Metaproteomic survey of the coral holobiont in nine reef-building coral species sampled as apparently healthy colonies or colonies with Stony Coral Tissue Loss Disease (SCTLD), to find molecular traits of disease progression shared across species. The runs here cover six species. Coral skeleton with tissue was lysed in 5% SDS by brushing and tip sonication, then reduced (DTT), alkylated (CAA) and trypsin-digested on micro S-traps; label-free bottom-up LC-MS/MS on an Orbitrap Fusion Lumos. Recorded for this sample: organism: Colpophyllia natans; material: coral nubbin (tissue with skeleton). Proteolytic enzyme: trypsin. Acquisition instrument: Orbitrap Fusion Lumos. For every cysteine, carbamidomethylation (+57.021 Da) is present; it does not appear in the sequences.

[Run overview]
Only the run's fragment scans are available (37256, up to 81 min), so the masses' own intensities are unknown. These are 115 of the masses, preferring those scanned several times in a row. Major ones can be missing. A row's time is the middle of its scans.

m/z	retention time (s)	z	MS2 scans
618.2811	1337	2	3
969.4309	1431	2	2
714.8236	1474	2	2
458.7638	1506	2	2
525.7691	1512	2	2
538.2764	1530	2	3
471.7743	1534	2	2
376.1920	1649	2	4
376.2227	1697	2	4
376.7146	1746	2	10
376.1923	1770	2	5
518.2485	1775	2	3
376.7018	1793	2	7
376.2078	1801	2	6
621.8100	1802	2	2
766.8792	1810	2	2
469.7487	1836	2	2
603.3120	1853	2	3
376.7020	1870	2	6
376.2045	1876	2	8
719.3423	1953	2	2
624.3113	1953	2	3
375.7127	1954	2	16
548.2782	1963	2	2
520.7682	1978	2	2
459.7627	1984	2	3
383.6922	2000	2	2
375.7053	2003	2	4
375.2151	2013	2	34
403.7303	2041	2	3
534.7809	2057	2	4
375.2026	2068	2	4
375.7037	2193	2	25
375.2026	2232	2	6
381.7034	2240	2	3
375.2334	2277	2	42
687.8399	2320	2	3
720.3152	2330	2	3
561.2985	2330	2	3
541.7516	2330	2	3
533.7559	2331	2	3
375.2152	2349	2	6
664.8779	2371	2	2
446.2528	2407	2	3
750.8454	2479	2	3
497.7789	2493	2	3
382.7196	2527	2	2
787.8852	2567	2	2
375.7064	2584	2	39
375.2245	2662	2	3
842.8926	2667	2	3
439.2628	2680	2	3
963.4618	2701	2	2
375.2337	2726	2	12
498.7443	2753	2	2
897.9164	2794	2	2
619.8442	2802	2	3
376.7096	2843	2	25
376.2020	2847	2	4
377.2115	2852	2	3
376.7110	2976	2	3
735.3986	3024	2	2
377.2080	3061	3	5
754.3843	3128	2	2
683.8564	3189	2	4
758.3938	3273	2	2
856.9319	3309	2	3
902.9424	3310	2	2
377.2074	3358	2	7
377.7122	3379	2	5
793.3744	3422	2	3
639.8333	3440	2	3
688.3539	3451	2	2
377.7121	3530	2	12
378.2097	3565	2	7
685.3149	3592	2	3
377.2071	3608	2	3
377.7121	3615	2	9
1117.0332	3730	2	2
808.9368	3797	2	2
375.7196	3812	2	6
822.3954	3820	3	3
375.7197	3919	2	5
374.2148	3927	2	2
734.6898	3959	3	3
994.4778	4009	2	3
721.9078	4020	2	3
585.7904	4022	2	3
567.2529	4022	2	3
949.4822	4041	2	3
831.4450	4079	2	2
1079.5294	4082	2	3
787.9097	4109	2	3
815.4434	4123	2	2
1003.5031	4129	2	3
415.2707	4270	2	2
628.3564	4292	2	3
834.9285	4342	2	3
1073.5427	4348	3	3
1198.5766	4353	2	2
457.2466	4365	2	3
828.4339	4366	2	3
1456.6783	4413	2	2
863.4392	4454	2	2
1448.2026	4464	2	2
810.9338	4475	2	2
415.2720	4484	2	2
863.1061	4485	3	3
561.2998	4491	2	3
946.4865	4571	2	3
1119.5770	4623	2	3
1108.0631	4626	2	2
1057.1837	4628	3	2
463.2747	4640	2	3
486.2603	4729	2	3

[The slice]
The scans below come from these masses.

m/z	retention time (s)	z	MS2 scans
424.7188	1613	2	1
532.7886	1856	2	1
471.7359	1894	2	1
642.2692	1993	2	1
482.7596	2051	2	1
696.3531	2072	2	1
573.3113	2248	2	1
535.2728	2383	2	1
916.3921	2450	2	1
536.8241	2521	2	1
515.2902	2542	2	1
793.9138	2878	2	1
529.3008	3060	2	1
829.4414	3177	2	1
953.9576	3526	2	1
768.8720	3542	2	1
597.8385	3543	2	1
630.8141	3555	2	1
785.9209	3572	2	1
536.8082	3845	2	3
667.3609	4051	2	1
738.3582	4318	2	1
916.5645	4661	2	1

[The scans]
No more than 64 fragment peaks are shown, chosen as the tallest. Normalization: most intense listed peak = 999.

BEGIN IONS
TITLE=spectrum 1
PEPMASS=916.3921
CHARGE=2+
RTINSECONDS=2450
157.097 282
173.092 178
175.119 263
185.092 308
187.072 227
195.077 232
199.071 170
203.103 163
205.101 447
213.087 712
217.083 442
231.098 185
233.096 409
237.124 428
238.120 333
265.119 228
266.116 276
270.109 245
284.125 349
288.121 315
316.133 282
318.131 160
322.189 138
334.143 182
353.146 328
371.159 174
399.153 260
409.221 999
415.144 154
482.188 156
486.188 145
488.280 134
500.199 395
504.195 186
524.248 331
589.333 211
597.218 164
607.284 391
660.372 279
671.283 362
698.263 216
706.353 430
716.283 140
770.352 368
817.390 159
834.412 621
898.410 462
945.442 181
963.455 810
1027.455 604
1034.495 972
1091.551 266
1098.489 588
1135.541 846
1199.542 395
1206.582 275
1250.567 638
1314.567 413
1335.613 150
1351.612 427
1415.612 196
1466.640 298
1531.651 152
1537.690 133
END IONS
Candidate: ETADTDTADQVM(+15.99)ESFR (prob. 99%)
Peak identities: y3 (409.221) | y9-CH4SO (1034.495) | y10-CH4SO (1135.541) | y8-CH4SO (963.455) | b2-H2O (213.087) | y11-CH4SO (1250.567) | y8 (1027.455) | y9 (1098.489) | y12-CH4SO (1351.612) | y11 (1314.567) | b5-H2O (500.199) | y10 (1199.542) | b3-H2O (284.125) | internal TAD (288.121) | y13-CH4SO (1466.640) | y1 (175.119) | b4-H2O (399.153) | internal TAD-H2O (270.109) | y12 (1415.612) | b2 (231.098) | a2 (203.103) | internal TDT (318.131) | y2 (322.189) | y14-CH4SO (1537.690)

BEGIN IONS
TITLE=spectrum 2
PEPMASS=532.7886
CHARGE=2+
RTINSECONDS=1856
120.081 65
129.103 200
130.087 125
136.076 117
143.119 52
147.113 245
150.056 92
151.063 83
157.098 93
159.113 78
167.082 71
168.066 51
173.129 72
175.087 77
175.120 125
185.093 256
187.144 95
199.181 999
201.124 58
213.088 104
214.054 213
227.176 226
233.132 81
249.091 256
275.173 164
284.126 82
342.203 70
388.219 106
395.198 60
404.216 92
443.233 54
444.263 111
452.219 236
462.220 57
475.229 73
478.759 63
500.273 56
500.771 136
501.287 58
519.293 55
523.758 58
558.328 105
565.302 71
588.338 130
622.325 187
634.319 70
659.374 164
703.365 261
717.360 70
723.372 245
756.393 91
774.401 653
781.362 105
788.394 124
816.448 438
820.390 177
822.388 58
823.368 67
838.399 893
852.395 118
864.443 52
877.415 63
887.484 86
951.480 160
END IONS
Candidate: ILDTGIGM(+15.99)TK (prob. 99%)
Peak identities: a2 (199.181) | y8 (838.399) | y8-CH4SO (774.401) | y1 (147.113) | y7 (723.372) | y4 (452.219) | b2 (227.176) | y1-H2O (129.103) | y6 (622.325) | y8-H2O (820.390) | y7-CH4SO (659.374) | y9 (951.480) | y1-NH3 (130.087) | y4-CH4SO (388.219) | y6-CH4SO (558.328) | y9-CH4SO (887.484) | y5 (565.302) | b3 (342.203) | y3 (395.198) | b5 (500.273)

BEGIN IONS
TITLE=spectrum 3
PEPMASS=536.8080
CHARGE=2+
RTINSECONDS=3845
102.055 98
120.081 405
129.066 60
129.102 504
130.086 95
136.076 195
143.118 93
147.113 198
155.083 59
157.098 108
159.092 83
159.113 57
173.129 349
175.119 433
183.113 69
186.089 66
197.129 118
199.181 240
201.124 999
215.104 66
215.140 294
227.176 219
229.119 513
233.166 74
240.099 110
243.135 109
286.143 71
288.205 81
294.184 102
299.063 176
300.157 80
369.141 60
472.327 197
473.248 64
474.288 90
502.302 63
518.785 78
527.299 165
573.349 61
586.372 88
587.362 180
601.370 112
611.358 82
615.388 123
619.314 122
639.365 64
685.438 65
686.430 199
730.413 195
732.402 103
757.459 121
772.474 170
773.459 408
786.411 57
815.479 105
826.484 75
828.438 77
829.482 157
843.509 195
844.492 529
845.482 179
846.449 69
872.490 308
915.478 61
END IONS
Candidate: DLASVN(+0.98)ALLR (prob. 95%)
Peak identities: a2 (201.124) | y8 (844.492) | b2 (229.119) | y1 (175.119) | y7 (773.459) | y6 (686.430) | y4 (472.327) | y5 (587.362) | y5(2+) (294.184) | y2 (288.205) | b3 (300.157) | y8-H2O (826.484) | internal VN(+0.98)A (286.143)

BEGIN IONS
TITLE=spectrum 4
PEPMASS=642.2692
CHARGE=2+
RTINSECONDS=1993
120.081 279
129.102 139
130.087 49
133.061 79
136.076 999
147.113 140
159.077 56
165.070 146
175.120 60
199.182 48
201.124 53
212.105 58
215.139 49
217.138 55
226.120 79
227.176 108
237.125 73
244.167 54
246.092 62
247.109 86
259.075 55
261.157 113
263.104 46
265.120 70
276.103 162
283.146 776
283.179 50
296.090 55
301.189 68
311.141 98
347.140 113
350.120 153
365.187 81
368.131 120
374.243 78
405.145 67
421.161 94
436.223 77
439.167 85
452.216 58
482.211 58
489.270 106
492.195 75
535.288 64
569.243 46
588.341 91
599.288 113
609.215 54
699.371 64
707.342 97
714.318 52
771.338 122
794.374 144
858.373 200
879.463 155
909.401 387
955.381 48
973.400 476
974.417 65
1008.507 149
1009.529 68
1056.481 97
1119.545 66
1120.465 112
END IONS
Candidate: YFDSGDYAM(+15.99)AK (prob. 99%)
Peak identities: imm(Y) (136.076) | a2 (283.146) | y9 (973.400) | y9-CH4SO (909.401) | imm(F) (120.081) | y8 (858.373) | y8-CH4SO (794.374) | y1 (147.113) | y1-H2O (129.102) | y7 (771.338) | y5 (599.288) | y10 (1120.465) | b2 (311.141) | y7-CH4SO (707.342) | y3 (365.187) | y4 (436.223) | y3-CH4SO (301.189) | y5-CH4SO (535.288) | y2-NH3 (201.124) | y6 (714.318) | y1-NH3 (130.087) | y9-H2O (955.381) | internal FD (263.104)

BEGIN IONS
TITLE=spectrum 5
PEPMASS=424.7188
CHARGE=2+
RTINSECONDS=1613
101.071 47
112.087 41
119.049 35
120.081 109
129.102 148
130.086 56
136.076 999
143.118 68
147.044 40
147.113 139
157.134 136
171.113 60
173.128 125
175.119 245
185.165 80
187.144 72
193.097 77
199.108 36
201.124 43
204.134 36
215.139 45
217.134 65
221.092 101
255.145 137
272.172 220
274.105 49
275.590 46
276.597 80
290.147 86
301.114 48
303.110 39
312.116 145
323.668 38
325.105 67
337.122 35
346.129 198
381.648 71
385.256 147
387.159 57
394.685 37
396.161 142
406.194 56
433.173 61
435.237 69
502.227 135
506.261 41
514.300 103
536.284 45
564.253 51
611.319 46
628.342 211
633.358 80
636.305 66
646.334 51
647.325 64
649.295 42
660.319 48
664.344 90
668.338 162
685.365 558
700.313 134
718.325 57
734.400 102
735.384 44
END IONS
Candidate: YGNELPR (prob. 99%)
Peak identities: imm(Y) (136.076) | y6 (685.365) | y1 (175.119) | y2 (272.172) | y5 (628.342) | y6-NH3 (668.338) | y3 (385.256) | y2-NH3 (255.145) | y4 (514.300) | b2 (221.092) | a2 (193.097) | internal GNE (301.114) | y5-NH3 (611.319) | imm(R-NH3) (112.087)

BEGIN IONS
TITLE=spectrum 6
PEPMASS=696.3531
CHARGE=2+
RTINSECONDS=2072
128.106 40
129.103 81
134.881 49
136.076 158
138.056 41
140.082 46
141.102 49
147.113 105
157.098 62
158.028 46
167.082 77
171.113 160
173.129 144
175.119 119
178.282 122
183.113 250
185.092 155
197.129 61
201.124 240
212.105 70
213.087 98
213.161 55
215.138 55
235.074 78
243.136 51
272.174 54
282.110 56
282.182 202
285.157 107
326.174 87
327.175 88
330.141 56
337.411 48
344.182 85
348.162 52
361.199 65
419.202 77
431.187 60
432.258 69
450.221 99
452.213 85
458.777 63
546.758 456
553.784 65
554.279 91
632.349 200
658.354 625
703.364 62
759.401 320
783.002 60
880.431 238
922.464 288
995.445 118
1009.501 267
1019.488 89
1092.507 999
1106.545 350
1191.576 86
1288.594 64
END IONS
Candidate: LGNPSYTPEVSAR at M+1 (prob. 95%)
Peak identities: y6 (658.354) | y10 (1106.545) | y7 (759.401) | y8 (922.464) | y9 (1009.501) | b2 (171.113) | imm(Y) (136.076) | y1 (175.119) | b3 (285.157) | internal PEV (326.174) | b5-NH3 (452.213) | y4 (432.258) | y10(2+) (553.784)

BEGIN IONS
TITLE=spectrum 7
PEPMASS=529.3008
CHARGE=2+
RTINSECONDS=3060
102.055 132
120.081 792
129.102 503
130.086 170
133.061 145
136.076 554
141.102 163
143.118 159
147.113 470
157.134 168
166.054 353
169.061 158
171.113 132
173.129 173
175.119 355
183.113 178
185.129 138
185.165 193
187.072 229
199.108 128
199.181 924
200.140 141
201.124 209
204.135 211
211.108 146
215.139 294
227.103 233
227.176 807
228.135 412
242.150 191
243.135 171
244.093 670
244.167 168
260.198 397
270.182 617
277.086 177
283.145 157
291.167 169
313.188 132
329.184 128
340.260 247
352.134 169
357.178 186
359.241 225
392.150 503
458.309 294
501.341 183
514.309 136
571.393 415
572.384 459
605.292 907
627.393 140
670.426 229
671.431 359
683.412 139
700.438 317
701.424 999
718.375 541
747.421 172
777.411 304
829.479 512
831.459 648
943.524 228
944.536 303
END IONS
Candidate: (+42.01)-SGGIEALQLK (prob. 99%)
Peak identities: y6 (701.424) | b3 (244.093) | y1-H2O (129.102) | y1 (147.113) | y5 (572.384) | internal GGI (228.135) | y2 (260.198) | b2 (187.072) | b4 (357.178) | y4 (501.341) | y1-NH3 (130.086) | b2-H2O (169.061) | y6-H2O (683.412) | a1 (102.055) | internal ALQ (313.188) | a4 (329.184)

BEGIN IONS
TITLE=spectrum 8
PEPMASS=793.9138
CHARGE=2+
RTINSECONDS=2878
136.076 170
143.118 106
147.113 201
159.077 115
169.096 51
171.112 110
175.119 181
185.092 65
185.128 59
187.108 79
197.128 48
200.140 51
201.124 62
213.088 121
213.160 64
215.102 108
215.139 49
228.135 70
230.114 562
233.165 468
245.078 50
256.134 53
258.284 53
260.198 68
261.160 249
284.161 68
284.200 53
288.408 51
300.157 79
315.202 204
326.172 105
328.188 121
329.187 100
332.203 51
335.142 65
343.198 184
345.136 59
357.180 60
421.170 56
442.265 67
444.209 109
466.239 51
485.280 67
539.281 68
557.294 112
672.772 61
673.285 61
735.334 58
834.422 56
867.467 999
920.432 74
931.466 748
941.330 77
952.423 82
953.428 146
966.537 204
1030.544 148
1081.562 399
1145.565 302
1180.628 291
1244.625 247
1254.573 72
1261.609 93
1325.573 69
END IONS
Candidate: TGAIVDVPVGQ(+0.98)GM(+15.99)LGR (prob. 90%)
Peak identities: y9-CH4SO (867.467) | y9 (931.466) | b3 (230.114) | y11-CH4SO (1081.562) | y11 (1145.565) | y12-CH4SO (1180.628) | y12 (1244.625) | y10-CH4SO (966.537) | a4 (315.202) | b4 (343.198) | y1 (175.119) | y10 (1030.544) | internal IVD (328.188) | b2 (159.077) | b6 (557.294) | b6-H2O (539.281) | y5-CH4SO (485.280) | b5 (442.265) | y7 (735.334) | y8 (834.422) | y9(2+) (466.239)

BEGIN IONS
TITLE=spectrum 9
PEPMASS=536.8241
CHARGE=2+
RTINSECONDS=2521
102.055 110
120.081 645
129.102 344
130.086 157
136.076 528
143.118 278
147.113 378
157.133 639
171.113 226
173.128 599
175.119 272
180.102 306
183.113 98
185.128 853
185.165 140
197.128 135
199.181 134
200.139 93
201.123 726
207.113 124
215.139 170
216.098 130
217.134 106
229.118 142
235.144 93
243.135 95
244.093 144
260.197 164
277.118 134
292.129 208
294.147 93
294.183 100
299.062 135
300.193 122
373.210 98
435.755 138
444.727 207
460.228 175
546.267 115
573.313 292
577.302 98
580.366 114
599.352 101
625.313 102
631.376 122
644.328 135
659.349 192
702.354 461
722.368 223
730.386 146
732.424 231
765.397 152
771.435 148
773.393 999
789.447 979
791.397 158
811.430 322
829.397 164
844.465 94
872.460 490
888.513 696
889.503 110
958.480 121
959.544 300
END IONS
Candidate: LAVGTSNGLLK (prob. 99%)
Peak identities: y8 (789.447) | b2 (185.128) | y9 (888.513) | a2 (157.133) | y1 (147.113) | y1-H2O (129.102) | y10 (959.544) | y7 (732.424) | y2 (260.197) | y1-NH3 (130.086) | y8-H2O (771.435) | y9-H2O(2+) (435.755) | y6 (631.376)

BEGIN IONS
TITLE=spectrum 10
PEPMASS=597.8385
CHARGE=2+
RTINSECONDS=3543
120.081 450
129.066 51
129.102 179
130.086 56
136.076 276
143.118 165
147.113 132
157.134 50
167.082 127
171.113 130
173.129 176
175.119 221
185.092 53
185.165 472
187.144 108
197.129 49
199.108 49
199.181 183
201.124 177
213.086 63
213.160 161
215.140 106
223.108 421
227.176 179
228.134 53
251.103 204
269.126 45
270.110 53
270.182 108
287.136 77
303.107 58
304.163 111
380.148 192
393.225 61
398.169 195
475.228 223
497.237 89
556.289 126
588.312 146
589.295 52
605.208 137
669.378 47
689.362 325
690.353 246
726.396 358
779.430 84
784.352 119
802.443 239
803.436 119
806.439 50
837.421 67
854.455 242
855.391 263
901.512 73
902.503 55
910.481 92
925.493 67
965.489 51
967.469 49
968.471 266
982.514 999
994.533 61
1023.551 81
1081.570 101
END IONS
Candidate: LVGAQGLYAFR (prob. 99%)
Peak identities: y9 (982.514) | a2 (185.165) | imm(F) (120.081) | y6 (726.396) | imm(Y) (136.076) | y7 (854.455) | b8 (802.443) | y1 (175.119) | internal GL-CO (143.118) | b2 (213.160) | internal GL (171.113) | y4 (556.289) | b3 (270.182) | y10 (1081.570) | y7-NH3 (837.421) | y8 (925.493) | y3 (393.225) | internal VGA (228.134) | internal GA (129.066) | y9-NH3 (965.489) | y5 (669.378)

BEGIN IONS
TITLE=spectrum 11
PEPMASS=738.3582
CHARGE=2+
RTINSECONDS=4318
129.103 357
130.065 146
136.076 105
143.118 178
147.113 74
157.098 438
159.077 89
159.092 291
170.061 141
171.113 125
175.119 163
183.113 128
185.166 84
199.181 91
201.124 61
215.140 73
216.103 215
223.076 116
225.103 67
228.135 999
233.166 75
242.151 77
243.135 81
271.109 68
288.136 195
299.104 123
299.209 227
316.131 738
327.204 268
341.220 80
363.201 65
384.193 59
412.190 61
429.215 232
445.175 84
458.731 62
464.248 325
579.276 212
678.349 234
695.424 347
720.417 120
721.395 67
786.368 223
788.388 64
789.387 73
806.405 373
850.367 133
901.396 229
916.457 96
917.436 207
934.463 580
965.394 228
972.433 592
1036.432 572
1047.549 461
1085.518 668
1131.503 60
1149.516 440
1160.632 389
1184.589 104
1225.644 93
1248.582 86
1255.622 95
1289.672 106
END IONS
Candidate: GVAVIADYLESLGM(+15.99) + a sodium ion in place of a proton (+21.982 Da) (site open) (prob. 90%)
Peak identities: b3 (228.135) | y10-CH4SO (1085.518) | y9-CH4SO (972.433) | y9 (1036.432) | y10 (1149.516) | b2 (157.098) | a2 (129.103) | b4 (327.204) | y8-CH4SO (901.396) | y8 (965.394) | a4 (299.209) | y7-CH4SO (786.368) | y7 (850.367) | y2 (223.076) | imm(Y) (136.076) | y11-CH4SO (1184.589) | y12-CH4SO (1255.622) | y2-CH4SO (159.077) | y11 (1248.582) | y10-H2O (1131.503)

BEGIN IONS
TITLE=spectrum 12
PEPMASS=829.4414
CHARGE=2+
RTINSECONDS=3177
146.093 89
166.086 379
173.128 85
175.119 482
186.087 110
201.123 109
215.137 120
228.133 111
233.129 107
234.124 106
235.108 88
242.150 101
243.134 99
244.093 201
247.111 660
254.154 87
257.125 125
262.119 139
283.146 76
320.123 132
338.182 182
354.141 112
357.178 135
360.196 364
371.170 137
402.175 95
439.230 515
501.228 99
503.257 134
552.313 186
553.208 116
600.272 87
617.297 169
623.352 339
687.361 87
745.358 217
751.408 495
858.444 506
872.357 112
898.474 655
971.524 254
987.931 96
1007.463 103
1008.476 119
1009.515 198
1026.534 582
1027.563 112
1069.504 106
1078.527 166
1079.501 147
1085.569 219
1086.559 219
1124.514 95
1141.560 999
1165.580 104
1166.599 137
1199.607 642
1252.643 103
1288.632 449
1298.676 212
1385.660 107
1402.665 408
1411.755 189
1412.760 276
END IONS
Candidate: VM(+15.99)LVNNILQNAQER (prob. 99%)
Peak identities: b2 (247.111) | y10 (1199.607) | y7 (858.444) | y1 (175.119) | b3 (360.196) | b6-CH4SO (623.352) | y12+i (1412.760) | y8 (971.524) | y9 (1085.569) | y6 (745.358) | y11 (1298.676) | y12 (1411.755) | y5 (617.297) | y4 (503.257) | y5-NH3 (600.272)

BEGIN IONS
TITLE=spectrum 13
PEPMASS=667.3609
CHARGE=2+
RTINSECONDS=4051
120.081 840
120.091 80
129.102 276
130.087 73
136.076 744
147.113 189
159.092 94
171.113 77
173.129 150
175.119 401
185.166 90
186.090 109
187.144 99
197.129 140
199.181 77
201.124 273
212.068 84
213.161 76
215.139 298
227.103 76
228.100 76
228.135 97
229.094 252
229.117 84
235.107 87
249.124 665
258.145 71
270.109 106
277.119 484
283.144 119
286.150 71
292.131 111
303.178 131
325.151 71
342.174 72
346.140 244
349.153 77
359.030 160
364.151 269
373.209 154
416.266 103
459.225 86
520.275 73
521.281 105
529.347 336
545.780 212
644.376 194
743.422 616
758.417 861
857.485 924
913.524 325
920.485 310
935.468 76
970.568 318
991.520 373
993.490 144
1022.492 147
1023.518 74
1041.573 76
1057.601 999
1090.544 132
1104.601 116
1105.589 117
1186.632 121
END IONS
Candidate: FESLVNDLIQR (prob. 99%)
Peak identities: y9 (1057.601) | y7 (857.485) | y6 (758.417) | imm(F) (120.081) | a2 (249.124) | b2 (277.119) | y1 (175.119) | y4 (529.347) | y8 (970.568) | internal SL (201.124) | b3 (364.151) | b3-H2O (346.140) | y5 (644.376) | internal SL-CO (173.129) | y2 (303.178) | y3 (416.266) | internal LV-CO (185.166) | b4-H2O (459.225) | internal DL (229.117) | internal LV (213.161) | y2-NH3 (286.150)

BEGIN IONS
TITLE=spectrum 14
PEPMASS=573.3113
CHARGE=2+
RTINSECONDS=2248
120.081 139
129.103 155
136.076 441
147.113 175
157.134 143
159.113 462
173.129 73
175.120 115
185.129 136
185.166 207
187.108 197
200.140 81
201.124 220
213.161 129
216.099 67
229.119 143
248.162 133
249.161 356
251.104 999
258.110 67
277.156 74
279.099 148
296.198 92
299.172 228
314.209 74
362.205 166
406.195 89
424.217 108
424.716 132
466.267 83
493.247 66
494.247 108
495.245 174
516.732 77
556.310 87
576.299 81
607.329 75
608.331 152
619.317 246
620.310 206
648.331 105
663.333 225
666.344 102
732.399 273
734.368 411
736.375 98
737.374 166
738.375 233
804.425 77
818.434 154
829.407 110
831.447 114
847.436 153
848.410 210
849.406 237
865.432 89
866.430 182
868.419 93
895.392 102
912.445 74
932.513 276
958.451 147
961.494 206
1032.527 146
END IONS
Candidate: IANLASGLGSDK (prob. 90%)
Peak identities: y8 (734.368) | b3 (299.172) | y7 (663.333) | y10 (961.494) | y1 (147.113) | y1-H2O (129.103) | y11 (1032.527) | a2 (157.134) | b2 (185.129) | y4 (406.195) | b5-NH3 (466.267) | y6 (576.299)

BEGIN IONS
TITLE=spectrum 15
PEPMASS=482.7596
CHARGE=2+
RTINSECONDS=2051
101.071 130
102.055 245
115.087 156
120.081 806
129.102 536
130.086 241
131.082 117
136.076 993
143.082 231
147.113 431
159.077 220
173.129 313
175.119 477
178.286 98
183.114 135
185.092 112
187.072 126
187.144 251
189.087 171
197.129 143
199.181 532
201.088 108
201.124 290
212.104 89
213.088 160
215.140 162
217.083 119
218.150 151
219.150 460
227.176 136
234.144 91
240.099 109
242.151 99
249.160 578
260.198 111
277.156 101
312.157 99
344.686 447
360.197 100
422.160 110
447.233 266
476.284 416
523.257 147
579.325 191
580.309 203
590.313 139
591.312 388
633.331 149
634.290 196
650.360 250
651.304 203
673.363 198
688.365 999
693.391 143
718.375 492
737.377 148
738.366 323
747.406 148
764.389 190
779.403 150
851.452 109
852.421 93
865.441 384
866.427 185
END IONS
Candidate: VTIQNFN(+0.98)K (prob. 70%); or VTIQN(+0.98)FNK (prob. 25%)
The doubt is over which residue is modified.
Peak identities (top candidate): imm(F) (120.081) | y1-H2O (129.102) | y1 (147.113) | y7 (865.441) | a2 (173.129) | b2 (201.124) | y1-NH3 (130.086) | y5 (651.304) | y5-NH3 (634.290) | y6 (764.389) | y4 (523.257) | b2-H2O (183.114) | imm(Q) (101.071)

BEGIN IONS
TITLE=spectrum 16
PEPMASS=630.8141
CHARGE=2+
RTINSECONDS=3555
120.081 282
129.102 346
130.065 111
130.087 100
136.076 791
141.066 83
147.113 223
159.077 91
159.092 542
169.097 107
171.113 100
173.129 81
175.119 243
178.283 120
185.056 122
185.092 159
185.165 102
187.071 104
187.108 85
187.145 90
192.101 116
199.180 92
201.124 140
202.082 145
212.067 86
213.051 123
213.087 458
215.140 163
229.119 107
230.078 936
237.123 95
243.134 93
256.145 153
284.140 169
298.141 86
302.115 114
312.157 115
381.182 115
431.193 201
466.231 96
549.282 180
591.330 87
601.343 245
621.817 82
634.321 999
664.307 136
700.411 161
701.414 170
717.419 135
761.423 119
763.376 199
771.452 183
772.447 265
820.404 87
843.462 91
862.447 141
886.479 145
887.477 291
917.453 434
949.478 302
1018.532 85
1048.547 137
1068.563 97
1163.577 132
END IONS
Candidate: PDVSVVDLTCR (prob. 99%)
Peak identities: b2 (213.087) | y8 (949.478) | y1 (175.119) | y6 (763.376) | y4 (549.282) | a2 (185.092) | y7 (862.447) | y9 (1048.547) | y5 (664.307) | y10 (1163.577) | b3 (312.157) | b4-H2O (381.182) | p-H2O(2+) (621.817)

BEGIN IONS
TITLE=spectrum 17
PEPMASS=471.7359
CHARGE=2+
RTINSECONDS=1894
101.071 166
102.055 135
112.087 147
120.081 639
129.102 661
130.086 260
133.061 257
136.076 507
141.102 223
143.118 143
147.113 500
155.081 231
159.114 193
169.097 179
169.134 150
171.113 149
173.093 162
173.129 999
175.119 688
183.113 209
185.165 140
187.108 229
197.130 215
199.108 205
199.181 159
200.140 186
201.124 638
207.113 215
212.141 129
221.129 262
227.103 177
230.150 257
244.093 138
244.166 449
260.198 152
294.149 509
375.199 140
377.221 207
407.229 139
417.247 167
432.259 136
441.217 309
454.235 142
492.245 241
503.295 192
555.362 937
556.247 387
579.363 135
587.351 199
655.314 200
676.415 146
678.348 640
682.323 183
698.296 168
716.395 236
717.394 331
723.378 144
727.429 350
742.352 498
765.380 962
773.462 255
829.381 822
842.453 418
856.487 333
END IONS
Candidate: ISSVDFM(+15.99)K (prob. 99%)
Peak identities: a2 (173.129) | y7-CH4SO (765.380) | y7 (829.381) | y1-H2O (129.102) | y6-CH4SO (678.348) | imm(F) (120.081) | b2 (201.124) | y2 (294.149) | y1 (147.113) | y6 (742.352) | y4 (556.247) | y3 (441.217) | y1-NH3 (130.086) | y2-CH4SO (230.150) | y4-CH4SO (492.245) | b2-H2O (183.113) | y3-CH4SO (377.221) | y5 (655.314)

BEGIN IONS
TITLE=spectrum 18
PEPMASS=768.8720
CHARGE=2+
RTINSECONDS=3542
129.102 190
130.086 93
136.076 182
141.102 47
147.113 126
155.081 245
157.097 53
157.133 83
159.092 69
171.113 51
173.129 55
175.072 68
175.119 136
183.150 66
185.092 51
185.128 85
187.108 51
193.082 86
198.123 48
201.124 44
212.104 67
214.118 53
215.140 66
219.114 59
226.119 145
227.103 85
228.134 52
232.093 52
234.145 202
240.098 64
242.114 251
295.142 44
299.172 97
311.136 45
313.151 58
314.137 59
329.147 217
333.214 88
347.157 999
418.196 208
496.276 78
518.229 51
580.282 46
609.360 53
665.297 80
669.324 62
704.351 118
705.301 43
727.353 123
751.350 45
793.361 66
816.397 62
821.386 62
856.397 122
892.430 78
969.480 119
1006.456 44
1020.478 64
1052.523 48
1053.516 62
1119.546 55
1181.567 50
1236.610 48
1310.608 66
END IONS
Candidate: AINPESGFFGVAPGSS (prob. 99%)
Peak identities: y4 (347.157) | internal PGS (242.114) | y4-H2O (329.147) | y5 (418.196) | internal APG (226.119) | b3 (299.172) | y2 (193.082) | b2 (185.128) | a2 (157.133) | internal PESGFF (665.297) | y2-H2O (175.072) | b10 (1020.478) | b7 (669.324) | b8 (816.397) | internal PES (314.137) | internal APGS (313.151) | b11 (1119.546) | y3-H2O (232.093) | internal GVA (228.134) | internal PESGF (518.229)

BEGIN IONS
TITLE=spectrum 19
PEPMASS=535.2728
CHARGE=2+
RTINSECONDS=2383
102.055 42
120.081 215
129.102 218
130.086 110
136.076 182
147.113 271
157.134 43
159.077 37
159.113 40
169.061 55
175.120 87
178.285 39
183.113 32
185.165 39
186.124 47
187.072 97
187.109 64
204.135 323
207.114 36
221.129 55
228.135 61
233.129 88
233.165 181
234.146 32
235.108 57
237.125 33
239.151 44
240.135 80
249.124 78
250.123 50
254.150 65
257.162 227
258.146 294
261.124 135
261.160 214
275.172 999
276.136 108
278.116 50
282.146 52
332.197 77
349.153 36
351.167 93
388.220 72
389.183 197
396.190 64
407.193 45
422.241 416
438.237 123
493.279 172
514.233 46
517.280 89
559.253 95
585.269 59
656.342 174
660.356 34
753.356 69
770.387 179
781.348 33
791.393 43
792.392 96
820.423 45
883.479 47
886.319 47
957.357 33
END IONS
Candidate: EGLNYAFQK (prob. 99%)
Peak identities: y2 (275.172) | y3 (422.241) | y2-NH3 (258.146) | y1 (147.113) | y2-H2O (257.162) | y1-H2O (129.102) | imm(F) (120.081) | imm(Y) (136.076) | y6 (770.387) | y5 (656.342) | y4 (493.279) | y1-NH3 (130.086) | internal FQ (276.136) | b2 (187.072) | b5-H2O (559.253) | y6-NH3 (753.356) | b4-H2O (396.190) | internal LN (228.135) | internal YA (235.108) | b2-H2O (169.061) | b3-H2O (282.146) | internal NY (278.116) | a1 (102.055) | a2 (159.077) | internal YA-CO (207.114) | internal NYA (349.153)

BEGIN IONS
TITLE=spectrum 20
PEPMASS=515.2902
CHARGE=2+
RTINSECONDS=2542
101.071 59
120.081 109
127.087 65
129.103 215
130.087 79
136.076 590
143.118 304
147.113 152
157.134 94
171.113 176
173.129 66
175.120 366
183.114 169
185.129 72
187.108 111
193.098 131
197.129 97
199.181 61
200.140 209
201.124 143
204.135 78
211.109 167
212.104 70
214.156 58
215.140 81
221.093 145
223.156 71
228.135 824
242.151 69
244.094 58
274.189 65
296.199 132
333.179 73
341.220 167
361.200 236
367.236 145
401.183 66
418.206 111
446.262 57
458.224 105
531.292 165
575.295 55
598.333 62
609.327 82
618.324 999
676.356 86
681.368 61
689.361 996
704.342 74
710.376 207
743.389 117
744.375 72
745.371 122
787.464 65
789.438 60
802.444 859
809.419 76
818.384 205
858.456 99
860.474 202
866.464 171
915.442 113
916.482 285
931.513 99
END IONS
Candidate: LNLASIQDR (prob. 99%)
Peak identities: y5 (618.324) | y6 (689.361) | y7 (802.444) | b2 (228.135) | y1 (175.120) | y8 (916.482) | a2 (200.140) | internal SI-H2O (183.114) | b2-NH3 (211.109) | b3 (341.220) | y4 (531.292) | internal SI (201.124) | y3 (418.206) | internal LA-CO (157.134) | internal LA (185.129) | internal IQ (242.151) | y3-NH3 (401.183) | internal SI-CO (173.129) | imm(Q) (101.071) | internal IQ-CO (214.156) | internal QD (244.094)

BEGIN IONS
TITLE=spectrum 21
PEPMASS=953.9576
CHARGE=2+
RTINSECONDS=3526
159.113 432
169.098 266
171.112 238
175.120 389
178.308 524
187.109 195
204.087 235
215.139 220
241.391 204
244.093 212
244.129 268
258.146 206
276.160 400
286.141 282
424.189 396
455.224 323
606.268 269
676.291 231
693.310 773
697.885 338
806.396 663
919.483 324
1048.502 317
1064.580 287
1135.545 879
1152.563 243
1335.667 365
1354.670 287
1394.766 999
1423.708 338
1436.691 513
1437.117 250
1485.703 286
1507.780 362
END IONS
Candidate: no peptide assigned

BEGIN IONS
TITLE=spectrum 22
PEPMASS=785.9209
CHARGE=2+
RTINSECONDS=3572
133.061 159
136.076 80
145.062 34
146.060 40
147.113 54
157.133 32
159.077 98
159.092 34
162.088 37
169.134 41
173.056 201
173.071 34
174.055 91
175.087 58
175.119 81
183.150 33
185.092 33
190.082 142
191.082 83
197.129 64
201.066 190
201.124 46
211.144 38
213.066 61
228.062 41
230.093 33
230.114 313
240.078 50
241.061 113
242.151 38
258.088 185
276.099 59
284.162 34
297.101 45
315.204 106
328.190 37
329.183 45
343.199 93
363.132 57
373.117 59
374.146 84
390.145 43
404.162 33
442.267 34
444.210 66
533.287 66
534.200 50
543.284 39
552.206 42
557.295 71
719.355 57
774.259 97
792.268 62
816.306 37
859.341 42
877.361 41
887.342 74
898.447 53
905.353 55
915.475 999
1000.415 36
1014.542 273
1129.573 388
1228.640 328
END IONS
Compared with scan 8, the neutral mass is about 15.99 Da lighter. The peaks in common include that scan's b2, b3, b4, b5, b6 and y1. Moved by the same mass: that scan's y7 to 719.355, y9 to 915.475, y10 to 1014.542, y11 to 1129.573, y12 to 1228.640.
Candidate: TGAIVDVPVGQ(+0.98)GMLGR (prob. 95%)
Peak identities: y9 (915.475) | y11 (1129.573) | y12 (1228.640) | b3 (230.114) | y10 (1014.542) | a4 (315.204) | b2 (159.077) | b4 (343.199) | y1 (175.119) | b6 (557.295) | y5 (533.287) | internal VP (197.129) | y7 (719.355) | y9-NH3 (898.447) | internal VP-CO (169.134) | internal GAI (242.151) | internal IVD (328.190) | b5 (442.267)

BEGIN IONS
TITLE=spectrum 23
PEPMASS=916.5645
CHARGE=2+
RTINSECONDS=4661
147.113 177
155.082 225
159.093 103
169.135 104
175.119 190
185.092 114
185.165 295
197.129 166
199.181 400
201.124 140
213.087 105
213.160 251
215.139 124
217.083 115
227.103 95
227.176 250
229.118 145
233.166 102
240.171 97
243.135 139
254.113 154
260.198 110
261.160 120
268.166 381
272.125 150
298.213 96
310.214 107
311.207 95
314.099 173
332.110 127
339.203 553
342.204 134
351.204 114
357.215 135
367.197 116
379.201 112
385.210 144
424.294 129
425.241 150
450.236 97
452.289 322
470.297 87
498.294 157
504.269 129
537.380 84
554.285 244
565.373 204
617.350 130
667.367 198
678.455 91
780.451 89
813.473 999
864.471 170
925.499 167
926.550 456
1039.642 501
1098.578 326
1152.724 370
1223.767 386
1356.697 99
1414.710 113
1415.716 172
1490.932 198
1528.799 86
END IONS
Candidate: ILDPGLAILLPVIDEIK (prob. 99%)
Peak identities: y7 (813.473) | internal PGLA (339.203) | y9 (1039.642) | y8 (926.550) | a2 (199.181) | y11 (1223.767) | internal PGL (268.166) | y10 (1152.724) | internal PGLAI (452.289) | b2 (227.176) | internal PVIDE (554.285) | internal PGLAIL (565.373) | internal PVIDEI (667.367) | y14 (1490.932) | y1 (147.113) | internal PVID (425.241) | b3 (342.204) | y5 (617.350) | y4 (504.269) | y2 (260.198) | internal LPV (310.214) | internal LAI (298.213)

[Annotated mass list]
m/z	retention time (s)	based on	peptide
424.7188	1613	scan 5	YGNELPR
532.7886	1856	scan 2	ILDTGIGM(+15.99)TK
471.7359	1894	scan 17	ISSVDFM(+15.99)K
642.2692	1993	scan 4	YFDSGDYAM(+15.99)AK
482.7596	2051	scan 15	VTIQNFN(+0.98)K (site uncertain)
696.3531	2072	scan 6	LGNPSYTPEVSAR at M+1
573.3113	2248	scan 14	IANLASGLGSDK
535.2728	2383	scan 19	EGLNYAFQK
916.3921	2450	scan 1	ETADTDTADQVM(+15.99)ESFR
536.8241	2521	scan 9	LAVGTSNGLLK
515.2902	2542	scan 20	LNLASIQDR
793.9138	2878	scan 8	TGAIVDVPVGQ(+0.98)GM(+15.99)LGR
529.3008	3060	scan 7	(+42.01)-SGGIEALQLK
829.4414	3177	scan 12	VM(+15.99)LVNNILQNAQER
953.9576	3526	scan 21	unknown
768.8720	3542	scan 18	AINPESGFFGVAPGSS
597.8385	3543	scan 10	LVGAQGLYAFR
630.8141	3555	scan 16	PDVSVVDLTCR
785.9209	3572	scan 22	TGAIVDVPVGQ(+0.98)GMLGR
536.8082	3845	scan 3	DLASVN(+0.98)ALLR
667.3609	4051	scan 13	FESLVNDLIQR
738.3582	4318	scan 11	GVAVIADYLESLGM(+15.99), carrying a sodium ion in place of a proton (+21.982 Da) at an undetermined site
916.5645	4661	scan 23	ILDPGLAILLPVIDEIK